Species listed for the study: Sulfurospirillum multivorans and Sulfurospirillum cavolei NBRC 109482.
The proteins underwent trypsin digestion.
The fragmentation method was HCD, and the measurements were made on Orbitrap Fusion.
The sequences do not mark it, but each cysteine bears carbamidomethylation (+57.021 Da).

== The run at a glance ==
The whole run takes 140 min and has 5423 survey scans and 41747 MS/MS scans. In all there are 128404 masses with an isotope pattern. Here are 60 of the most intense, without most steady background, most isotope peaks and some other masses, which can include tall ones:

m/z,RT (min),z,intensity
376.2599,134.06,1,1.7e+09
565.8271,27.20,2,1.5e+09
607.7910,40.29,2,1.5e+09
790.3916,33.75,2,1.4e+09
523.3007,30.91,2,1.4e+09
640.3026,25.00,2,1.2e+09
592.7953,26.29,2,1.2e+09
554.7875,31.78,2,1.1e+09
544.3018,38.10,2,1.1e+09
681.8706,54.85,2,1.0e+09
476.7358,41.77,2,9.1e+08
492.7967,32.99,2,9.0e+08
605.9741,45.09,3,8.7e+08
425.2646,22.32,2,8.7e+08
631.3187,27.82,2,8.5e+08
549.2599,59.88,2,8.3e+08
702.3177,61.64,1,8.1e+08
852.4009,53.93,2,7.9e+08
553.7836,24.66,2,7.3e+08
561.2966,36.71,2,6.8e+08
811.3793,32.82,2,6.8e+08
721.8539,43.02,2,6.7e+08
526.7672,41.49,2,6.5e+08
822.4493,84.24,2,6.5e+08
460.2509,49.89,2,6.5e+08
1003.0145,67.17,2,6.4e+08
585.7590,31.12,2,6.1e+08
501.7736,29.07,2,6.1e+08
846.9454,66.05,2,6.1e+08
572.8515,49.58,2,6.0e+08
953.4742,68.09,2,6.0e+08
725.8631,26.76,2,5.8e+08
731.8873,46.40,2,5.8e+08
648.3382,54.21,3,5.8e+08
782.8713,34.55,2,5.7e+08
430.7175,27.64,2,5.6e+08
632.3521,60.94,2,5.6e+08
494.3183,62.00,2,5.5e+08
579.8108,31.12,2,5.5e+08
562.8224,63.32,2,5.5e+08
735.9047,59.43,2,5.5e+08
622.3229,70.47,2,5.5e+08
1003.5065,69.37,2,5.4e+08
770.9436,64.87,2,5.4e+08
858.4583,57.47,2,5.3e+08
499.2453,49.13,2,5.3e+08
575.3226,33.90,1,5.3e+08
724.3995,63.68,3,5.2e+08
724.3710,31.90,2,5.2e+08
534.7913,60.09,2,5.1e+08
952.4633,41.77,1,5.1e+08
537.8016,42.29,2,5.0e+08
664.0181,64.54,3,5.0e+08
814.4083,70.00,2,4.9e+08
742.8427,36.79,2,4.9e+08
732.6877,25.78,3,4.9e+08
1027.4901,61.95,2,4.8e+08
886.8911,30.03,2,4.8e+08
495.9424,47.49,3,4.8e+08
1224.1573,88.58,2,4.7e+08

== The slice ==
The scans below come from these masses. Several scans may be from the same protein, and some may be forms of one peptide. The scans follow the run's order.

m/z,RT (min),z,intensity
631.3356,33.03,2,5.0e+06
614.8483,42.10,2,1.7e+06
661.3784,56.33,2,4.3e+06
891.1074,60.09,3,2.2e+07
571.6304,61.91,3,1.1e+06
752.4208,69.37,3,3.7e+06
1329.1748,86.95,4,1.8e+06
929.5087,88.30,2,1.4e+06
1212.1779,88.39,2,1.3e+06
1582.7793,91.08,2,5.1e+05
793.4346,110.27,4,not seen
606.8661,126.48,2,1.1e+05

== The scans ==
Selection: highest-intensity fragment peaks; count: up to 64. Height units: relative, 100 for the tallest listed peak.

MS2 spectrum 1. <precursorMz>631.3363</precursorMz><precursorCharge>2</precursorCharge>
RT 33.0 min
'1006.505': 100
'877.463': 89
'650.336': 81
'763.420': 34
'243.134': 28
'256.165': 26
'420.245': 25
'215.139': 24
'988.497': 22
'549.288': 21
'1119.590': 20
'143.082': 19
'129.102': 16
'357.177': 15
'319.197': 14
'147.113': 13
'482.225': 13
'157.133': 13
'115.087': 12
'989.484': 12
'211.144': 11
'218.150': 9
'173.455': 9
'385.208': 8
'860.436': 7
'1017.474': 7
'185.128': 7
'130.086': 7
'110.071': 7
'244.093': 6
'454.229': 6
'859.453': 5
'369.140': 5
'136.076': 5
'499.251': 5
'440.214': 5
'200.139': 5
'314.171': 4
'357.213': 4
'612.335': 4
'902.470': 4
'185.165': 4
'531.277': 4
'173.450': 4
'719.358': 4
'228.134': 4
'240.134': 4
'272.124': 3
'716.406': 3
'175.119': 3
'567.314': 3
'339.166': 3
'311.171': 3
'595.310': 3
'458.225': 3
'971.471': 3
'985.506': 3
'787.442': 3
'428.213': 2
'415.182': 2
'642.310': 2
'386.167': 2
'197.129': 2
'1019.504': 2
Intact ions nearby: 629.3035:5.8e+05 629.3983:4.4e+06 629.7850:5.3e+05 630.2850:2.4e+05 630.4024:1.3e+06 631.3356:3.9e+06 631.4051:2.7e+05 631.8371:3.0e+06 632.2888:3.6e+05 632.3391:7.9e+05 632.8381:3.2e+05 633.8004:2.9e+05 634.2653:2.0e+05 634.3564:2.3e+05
Assignment: AAIENLTETTAK (0.99)
Protein: 3-oxoacyl-[acyl-carrier-protein] reductase FabG (fabG2, A0AA86ANZ7)
Fragment matches:
y9	1006.505
y8	877.463
y6	650.336
y7	763.420
IE internal	243.134
b3	256.165
y4	420.245
LT internal	215.139
y9-18	988.497
y5	549.288
y10	1119.590
b2	143.082
y1-18	129.102
IEN internal	357.177
y3	319.197
y1	147.113
b5-17	482.225
AI-28 internal	157.133
a2	115.087
y9-17	989.484
y2	218.150
b4	385.208
y8-17	860.436
AI internal	185.128
y1-17	130.086
EN internal	244.093
y8-18	859.453
b5	499.251
y2-18	200.139
AIE internal	314.171
a4	357.213
b6	612.335
y5-18	531.277
NL internal	228.134
IEN-18 internal	339.166
b6-17	595.310
ENLT internal	458.225
AIEN internal	428.213
LT-18 internal	197.129

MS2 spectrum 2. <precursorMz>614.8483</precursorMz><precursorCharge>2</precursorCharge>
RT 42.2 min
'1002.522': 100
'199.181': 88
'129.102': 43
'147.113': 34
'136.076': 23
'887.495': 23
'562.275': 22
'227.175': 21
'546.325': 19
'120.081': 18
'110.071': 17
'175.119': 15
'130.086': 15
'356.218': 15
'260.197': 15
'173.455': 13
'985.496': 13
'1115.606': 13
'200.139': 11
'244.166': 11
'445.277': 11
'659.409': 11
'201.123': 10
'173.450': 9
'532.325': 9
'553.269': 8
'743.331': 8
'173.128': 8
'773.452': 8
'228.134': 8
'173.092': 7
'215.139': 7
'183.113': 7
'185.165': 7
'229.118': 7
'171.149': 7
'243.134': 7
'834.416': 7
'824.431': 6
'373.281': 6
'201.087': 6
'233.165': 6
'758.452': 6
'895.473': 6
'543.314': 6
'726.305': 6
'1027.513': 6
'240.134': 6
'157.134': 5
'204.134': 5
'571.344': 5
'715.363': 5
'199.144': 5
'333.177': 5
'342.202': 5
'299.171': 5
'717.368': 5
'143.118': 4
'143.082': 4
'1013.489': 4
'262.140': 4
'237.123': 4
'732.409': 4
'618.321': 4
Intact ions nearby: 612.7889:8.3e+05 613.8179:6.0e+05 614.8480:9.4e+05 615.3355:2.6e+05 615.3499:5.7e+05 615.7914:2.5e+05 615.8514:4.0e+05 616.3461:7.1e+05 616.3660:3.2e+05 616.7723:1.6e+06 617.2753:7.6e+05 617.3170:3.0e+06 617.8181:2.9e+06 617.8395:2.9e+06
Assignment: IIDNNLTNAIK (0.50); or LIDNNLTNAIK (0.50)
These differ only by I and L, which have the same mass.
Protein: histidine kinase (SMUL_2102, A0AA86APE3)
Fragment matches under the best match:
y9	1002.522
a2	199.181
y1-18	129.102
y1	147.113
y8	887.495
b2	227.175
y5	546.325
y1-17	130.086
y2	260.197
y9-17	985.496
y10	1115.606
NL-28 internal	200.139
y4	445.277
y6	659.409
ID-28 internal	201.123
y7	773.452
NL internal	228.134
LT internal	215.139
ID internal	229.118
b3	342.202
NAI internal	299.171

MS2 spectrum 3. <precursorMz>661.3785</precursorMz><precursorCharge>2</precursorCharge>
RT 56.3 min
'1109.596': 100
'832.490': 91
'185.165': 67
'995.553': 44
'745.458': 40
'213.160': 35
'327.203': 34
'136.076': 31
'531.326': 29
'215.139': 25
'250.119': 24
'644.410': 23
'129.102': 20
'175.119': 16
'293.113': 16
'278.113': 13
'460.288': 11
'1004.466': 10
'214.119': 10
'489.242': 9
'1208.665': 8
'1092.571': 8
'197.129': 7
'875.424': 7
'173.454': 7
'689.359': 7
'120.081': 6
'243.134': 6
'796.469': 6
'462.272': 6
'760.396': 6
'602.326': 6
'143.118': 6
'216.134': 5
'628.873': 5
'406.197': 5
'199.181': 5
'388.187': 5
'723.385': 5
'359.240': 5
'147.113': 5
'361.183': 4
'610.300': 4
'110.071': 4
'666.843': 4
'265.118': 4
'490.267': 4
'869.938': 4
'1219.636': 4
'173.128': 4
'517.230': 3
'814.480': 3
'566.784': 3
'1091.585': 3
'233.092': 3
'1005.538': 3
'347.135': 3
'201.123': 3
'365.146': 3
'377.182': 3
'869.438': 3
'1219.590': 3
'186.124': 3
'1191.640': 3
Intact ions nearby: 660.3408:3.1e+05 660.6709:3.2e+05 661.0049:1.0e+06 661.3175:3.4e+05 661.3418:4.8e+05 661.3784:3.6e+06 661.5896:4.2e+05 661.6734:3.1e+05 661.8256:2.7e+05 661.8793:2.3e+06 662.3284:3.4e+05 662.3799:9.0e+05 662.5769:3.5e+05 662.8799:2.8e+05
Assignment: IVNYSTIATALR (0.99)
Protein: 3-oxoacyl-[acyl-carrier-protein] reductase FabG (fabG2, A0AA86ANZ7)
Fragment matches:
y10	1109.596
y8	832.490
a2	185.165
y9	995.553
y7	745.458
b2	213.160
b3	327.203
Y immonium	136.076
y5	531.326
TI internal	215.139
NY-28 internal	250.119
y6	644.410
y1	175.119
NY internal	278.113
y4	460.288
VN internal	214.119
y11	1208.665
y10-17	1092.571
TI-18 internal	197.129
a4	462.272
y3	359.240
b4	490.267
y8-18	814.480
y10-18	1091.585
NYS-18 internal	347.135
NYS internal	365.146
VNY internal	377.182
VN-28 internal	186.124
y11-17	1191.640

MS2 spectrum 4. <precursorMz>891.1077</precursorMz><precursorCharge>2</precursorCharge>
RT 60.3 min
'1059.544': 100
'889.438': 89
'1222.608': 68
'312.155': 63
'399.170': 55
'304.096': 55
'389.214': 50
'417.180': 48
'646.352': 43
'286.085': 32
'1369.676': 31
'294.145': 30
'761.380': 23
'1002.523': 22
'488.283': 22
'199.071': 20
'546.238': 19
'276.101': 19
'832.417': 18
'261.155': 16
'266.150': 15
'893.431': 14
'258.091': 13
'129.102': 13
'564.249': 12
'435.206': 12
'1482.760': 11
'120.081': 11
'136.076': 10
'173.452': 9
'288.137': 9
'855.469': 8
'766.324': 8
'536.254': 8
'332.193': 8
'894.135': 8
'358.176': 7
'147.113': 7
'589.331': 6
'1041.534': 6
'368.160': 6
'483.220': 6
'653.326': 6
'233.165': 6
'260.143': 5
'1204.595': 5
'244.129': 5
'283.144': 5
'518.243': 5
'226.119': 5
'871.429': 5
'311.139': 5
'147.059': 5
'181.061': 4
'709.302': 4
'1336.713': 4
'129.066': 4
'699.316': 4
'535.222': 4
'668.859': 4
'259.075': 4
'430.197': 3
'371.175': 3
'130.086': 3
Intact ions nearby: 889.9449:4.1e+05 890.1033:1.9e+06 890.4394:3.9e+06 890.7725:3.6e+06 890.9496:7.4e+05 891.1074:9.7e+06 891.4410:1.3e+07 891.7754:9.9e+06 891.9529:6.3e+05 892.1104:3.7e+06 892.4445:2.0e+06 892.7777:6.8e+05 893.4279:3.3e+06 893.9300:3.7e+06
Assignment: no reliable match

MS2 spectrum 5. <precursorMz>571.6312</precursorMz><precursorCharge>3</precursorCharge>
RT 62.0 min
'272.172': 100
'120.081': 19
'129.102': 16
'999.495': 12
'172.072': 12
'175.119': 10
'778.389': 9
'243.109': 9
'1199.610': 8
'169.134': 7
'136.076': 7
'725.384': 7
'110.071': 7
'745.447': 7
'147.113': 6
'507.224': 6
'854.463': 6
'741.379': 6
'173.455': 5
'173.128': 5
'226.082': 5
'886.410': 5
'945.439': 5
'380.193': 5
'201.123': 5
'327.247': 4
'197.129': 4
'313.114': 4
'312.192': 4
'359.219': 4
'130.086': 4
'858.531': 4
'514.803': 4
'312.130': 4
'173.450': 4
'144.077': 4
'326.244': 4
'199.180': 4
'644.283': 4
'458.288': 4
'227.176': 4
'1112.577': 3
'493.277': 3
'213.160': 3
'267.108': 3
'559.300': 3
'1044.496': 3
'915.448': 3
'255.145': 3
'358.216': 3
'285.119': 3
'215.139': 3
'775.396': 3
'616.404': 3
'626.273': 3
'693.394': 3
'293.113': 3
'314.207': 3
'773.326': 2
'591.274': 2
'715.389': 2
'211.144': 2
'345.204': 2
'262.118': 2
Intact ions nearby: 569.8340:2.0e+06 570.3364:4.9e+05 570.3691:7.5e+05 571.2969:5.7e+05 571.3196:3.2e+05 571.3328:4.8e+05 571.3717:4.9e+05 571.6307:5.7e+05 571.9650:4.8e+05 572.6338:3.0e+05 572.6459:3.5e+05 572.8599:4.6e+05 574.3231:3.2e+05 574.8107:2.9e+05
Assignment: NGASILIEHPFFDPR (0.99)
Protein: AAA+ ATPase domain-containing protein (SMUL_2024, A0AA86AN07)
Fragment matches:
y2	272.172
F immonium	120.081
b2	172.072
y1	175.119
y6	778.389
b3	243.109
H immonium	110.071
PFFD internal	507.224
SI-28 internal	173.128
b3-17	226.082
IEH internal	380.193
SI internal	201.123
b4-17	313.114
b4-18	312.130
a2	144.077
IL-28 internal	199.180
IL internal	227.176
LIEH internal	493.277
EH internal	267.108
y8	1044.496
y7	915.448
y2-17	255.145
SIL internal	314.207

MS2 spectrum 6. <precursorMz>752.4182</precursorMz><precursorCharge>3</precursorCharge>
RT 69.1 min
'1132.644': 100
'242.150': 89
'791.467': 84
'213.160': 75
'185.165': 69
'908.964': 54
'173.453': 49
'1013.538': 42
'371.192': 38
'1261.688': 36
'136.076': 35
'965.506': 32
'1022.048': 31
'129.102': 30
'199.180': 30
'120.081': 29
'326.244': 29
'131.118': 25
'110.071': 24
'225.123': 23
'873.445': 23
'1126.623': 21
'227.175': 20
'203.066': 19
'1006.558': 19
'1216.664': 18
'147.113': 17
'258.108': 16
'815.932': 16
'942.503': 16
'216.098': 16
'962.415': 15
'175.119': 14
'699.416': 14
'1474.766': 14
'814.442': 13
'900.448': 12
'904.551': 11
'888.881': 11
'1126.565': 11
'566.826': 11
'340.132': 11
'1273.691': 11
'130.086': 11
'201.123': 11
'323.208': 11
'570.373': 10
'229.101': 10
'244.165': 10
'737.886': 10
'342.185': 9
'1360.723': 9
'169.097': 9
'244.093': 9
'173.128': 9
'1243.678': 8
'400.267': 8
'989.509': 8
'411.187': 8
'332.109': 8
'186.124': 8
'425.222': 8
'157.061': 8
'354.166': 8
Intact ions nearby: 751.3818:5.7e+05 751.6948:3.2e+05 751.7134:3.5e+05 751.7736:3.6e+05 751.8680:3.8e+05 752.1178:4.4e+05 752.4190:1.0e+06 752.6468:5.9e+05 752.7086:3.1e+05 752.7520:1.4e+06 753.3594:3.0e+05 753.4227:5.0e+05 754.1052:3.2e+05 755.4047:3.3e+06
Assignment: VIILADGVNSFLAQDEGIRPK (0.99)
Protein: Electron transfer flavoprotein-quinone oxidoreductase FixC (SMUL_3019, A0AA86AR78)
Fragment matches:
b2	213.160
a2	185.165
y17(2+)	908.964
y9	1013.538
y18(2+)	965.506
y19(2+)	1022.048
y1-18	129.102
II-28 internal	199.180
F immonium	120.081
b3	326.244
y16(2+)	873.445
y10	1126.623
II internal	227.175
y1	147.113
y15(2+)	815.932
y8	942.503
QD-28 internal	216.098
y6	699.416
y13	1474.766
y7	814.442
y17-17(2+)	900.448
y11	1273.691
y1-17	130.086
y5	570.373
y2	244.165
y13(2+)	737.886
y12	1360.723
QD internal	244.093
y3	400.267
Likely co-fragmented peptide: LQEPMIPYLASIK (2+), giving b2 242.150, b3 371.192, y7 791.467, y8 904.551, y10 1132.644, y11 1261.688

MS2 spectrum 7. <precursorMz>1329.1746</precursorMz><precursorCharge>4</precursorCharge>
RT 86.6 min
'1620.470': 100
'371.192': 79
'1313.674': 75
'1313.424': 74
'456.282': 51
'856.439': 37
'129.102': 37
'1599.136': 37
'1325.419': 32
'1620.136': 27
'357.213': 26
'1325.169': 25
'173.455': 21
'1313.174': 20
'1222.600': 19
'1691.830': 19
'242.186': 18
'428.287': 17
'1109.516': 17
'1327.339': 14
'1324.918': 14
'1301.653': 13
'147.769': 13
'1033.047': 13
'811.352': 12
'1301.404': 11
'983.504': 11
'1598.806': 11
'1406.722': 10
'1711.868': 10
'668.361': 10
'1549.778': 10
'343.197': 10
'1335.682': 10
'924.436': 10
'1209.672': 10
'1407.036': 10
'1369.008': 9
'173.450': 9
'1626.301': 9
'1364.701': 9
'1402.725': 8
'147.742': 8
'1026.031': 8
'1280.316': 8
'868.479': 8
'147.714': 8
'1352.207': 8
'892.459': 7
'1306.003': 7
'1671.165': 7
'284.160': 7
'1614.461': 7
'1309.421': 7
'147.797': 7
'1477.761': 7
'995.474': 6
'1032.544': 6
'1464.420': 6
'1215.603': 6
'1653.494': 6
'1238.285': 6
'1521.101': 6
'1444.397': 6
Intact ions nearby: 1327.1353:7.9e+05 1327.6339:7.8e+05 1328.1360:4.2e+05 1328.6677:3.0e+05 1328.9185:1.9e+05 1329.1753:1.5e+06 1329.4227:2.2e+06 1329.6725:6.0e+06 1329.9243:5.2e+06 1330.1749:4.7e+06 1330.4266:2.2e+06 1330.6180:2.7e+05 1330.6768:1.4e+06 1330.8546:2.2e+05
Assignment: no confident match

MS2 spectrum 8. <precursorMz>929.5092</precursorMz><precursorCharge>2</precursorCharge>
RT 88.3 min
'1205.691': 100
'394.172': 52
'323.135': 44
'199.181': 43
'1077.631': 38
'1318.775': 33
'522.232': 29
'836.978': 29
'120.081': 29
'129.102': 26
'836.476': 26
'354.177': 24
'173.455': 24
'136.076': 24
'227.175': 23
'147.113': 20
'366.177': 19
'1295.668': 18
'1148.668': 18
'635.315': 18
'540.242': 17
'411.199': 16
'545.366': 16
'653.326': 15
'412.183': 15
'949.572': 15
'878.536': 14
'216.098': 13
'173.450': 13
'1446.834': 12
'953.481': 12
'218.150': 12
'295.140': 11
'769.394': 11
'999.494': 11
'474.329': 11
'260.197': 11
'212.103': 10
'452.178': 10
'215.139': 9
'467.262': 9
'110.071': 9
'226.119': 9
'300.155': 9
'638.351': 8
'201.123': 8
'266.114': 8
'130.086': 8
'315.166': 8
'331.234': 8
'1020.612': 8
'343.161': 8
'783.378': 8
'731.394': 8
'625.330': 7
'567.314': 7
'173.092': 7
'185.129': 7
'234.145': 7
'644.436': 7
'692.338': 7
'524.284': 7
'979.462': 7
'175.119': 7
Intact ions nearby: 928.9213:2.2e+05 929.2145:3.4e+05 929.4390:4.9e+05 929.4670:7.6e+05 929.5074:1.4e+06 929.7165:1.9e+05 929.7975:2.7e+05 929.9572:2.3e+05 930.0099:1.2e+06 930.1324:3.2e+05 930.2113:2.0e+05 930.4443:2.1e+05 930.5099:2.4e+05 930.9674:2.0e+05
Assignment: EGPGAQIGAGAASFVATLLK (0.99)
Protein: Chloride channel protein (SMUL_2640, A0AA86ANA1)
Fragment matches:
y13	1205.691
b5-18	394.172
b4-18	323.135
LL-28 internal	199.181
y11	1077.631
y14	1318.775
b6-18	522.232
y18(2+) isotope	836.978
F immonium	120.081
y1-18	129.102
y18(2+)	836.476
PGAQ internal	354.177
LL internal	227.175
y1	147.113
y12	1148.668
b7-18	635.315
b6	540.242
y5	545.366
b7	653.326
b5	412.183
y9	949.572
y8	878.536
y15	1446.834
y4	474.329
y2	260.197
GPG internal	212.103
TL internal	215.139
PGAQI internal	467.262
PGA internal	226.119
b3-18	266.114
y1-17	130.086
y10	1020.612
a7	625.330
AT internal	173.092
y6	644.436
b8-18	692.338
PGAQIG internal	524.284

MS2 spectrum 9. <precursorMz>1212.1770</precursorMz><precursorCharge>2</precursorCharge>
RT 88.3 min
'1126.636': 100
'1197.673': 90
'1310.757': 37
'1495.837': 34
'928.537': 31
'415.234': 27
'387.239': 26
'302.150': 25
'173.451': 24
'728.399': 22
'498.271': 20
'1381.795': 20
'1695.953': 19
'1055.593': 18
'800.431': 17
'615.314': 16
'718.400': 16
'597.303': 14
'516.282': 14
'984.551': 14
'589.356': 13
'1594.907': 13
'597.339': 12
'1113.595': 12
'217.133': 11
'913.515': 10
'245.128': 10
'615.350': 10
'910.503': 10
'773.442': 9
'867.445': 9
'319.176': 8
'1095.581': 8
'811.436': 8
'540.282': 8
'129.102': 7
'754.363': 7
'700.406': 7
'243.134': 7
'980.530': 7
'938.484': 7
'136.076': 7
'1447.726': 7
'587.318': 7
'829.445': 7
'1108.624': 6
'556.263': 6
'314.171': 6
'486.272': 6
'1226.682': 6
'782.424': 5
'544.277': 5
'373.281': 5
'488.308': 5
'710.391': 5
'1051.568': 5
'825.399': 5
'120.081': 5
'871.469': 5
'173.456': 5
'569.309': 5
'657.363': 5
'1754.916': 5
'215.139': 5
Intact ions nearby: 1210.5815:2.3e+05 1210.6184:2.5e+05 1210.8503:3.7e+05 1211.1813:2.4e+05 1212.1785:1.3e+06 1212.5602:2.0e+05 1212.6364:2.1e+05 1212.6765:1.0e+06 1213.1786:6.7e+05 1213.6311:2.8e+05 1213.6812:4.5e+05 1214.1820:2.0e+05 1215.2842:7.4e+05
Assignment: ELAPFGITVNAIAPTPIETDLIK (0.99)
Protein: 3-oxoacyl-[acyl-carrier-protein] reductase FabG (fabG2, A0AA86ANZ7)
Fragment matches:
y10	1126.636
y11	1197.673
y12	1310.757
y8	928.537
PFGI internal	415.234
PFG internal	302.150
b7	728.399
y13	1381.795
y16	1695.953
y20(2+)	1055.593
b6	615.314
y6	718.400
b6-18	597.303
PFGIT internal	516.282
y5	589.356
y15	1594.907
b11	1113.595
PF-28 internal	217.133
PF internal	245.128
PFGITV internal	615.350
b9-18	910.503
b11-18	1095.581
b8-18	811.436
b5-18	540.282
y1-18	129.102
a7	700.406
b2	243.134
a6	587.318
b8	829.445
y10-18	1108.624
PIETD internal	556.263
b3	314.171
b12	1226.682
y3	373.281
y4	488.308
b7-18	710.391
F immonium	120.081
a2	215.139

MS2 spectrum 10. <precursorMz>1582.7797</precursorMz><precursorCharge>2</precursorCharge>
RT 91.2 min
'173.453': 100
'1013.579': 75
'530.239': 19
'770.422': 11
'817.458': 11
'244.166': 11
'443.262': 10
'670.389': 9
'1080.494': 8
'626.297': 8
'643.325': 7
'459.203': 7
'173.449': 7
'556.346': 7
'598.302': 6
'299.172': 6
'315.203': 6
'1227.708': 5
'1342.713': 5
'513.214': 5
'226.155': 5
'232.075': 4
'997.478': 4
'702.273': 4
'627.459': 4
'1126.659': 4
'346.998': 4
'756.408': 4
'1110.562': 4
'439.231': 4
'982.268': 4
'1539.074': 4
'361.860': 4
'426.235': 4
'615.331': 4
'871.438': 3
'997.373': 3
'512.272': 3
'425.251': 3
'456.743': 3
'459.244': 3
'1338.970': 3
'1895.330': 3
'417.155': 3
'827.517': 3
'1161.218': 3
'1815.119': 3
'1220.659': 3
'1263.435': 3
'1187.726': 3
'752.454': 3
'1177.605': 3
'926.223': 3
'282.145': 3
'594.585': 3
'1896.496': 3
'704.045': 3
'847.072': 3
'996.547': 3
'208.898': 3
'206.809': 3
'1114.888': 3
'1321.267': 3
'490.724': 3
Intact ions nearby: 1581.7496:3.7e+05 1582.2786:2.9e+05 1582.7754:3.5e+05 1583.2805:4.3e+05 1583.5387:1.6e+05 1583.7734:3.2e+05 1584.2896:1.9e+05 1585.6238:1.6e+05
Assignment: none found

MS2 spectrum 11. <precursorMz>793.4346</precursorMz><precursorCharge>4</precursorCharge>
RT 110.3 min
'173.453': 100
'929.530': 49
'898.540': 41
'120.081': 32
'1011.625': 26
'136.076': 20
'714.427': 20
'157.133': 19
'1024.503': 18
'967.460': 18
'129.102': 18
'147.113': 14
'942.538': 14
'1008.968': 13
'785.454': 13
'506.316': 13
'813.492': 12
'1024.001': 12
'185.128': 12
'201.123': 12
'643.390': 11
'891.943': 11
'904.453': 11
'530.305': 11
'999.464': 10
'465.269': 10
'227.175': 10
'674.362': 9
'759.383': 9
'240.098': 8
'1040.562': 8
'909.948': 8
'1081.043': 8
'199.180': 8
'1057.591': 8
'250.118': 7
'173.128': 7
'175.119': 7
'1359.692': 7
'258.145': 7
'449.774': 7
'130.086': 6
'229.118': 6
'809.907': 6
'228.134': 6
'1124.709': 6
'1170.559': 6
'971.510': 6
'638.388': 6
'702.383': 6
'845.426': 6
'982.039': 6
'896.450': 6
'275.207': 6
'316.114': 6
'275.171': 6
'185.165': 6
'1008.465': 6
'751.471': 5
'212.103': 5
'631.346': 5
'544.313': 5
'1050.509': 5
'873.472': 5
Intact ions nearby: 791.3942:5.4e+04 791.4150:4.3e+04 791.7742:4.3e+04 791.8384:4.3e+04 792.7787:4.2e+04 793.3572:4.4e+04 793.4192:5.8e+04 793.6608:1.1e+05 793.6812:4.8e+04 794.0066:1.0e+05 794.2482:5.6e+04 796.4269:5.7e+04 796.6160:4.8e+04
Assignment: IFLKDPAILILDEATSALDNITEHYVQK (0.98)
Protein: Lipid A export ATP-binding/permease protein MsbA-like (SMUL_1565, A0AA86DZT4)
Fragment matches:
b8	898.540
F immonium	120.081
b9	1011.625
Y immonium	136.076
y18(2+) isotope	1024.503
y17(2+)	967.460
y1-18	129.102
y1	147.113
b7	785.454
b9(2+)	506.316
y18(2+)	1024.001
y7	904.453
y5	674.362
y13(2+)	759.383
y16(2+)	909.948
y11	1359.692
y2-17	258.145
b8(2+)	449.774
y1-17	130.086
y14(2+)	809.907
b10	1124.709
y15(2+)	845.426
DEA internal	316.114
y2	275.171

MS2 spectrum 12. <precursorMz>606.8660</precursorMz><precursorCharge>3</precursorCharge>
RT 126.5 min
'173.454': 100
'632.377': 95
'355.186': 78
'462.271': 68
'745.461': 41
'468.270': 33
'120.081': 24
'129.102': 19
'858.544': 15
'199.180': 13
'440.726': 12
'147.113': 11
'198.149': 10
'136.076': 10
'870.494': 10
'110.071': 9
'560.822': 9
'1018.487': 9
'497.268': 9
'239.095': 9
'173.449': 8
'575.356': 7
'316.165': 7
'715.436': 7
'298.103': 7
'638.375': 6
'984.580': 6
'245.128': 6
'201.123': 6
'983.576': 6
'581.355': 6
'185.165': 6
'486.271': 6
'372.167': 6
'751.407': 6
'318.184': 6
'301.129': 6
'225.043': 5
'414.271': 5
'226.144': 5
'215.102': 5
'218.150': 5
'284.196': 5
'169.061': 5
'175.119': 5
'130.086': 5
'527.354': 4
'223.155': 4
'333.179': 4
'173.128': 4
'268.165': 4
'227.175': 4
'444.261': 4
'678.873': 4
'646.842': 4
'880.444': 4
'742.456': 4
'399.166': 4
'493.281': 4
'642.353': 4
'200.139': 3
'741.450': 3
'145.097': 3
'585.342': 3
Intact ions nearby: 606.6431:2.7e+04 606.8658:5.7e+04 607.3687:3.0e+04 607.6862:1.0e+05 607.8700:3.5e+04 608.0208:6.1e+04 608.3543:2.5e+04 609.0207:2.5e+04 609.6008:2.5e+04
Assignment: unassigned

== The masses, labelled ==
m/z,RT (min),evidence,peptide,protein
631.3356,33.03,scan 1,AAIENLTETTAK,fabG2
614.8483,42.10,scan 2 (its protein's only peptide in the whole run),IIDNNLTNAIK (I or L uncertain),histidine kinase (A0AA86APE3) (rests on one peptide)
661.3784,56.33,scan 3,IVNYSTIATALR,fabG2
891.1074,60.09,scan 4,not assigned,-
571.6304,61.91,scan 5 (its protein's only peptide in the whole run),NGASILIEHPFFDPR,AAA+ ATPase domain-containing protein (A0AA86AN07) (rests on one peptide)
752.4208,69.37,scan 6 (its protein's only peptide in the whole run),VIILADGVNSFLAQDEGIRPK,Electron transfer flavoprotein-quinone oxidoreductase FixC (A0AA86AR78) (rests on one peptide)
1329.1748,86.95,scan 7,not assigned,-
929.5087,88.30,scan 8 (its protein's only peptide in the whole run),EGPGAQIGAGAASFVATLLK,Chloride channel protein (A0AA86ANA1) (rests on one peptide)
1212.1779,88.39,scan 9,ELAPFGITVNAIAPTPIETDLIK,fabG2
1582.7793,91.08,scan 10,not assigned,-
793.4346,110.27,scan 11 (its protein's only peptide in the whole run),IFLKDPAILILDEATSALDNITEHYVQK,Lipid A export ATP-binding/permease protein MsbA-like (A0AA86DZT4) (rests on one peptide)
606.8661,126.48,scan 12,not assigned,-

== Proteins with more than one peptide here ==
- Scans 1, 3 and 9: 3 peptides of 3-oxoacyl-[acyl-carrier-protein] reductase FabG (fabG2, A0AA86ANZ7). These scans cover residues 124-135 and 147-181 of its 233 residues.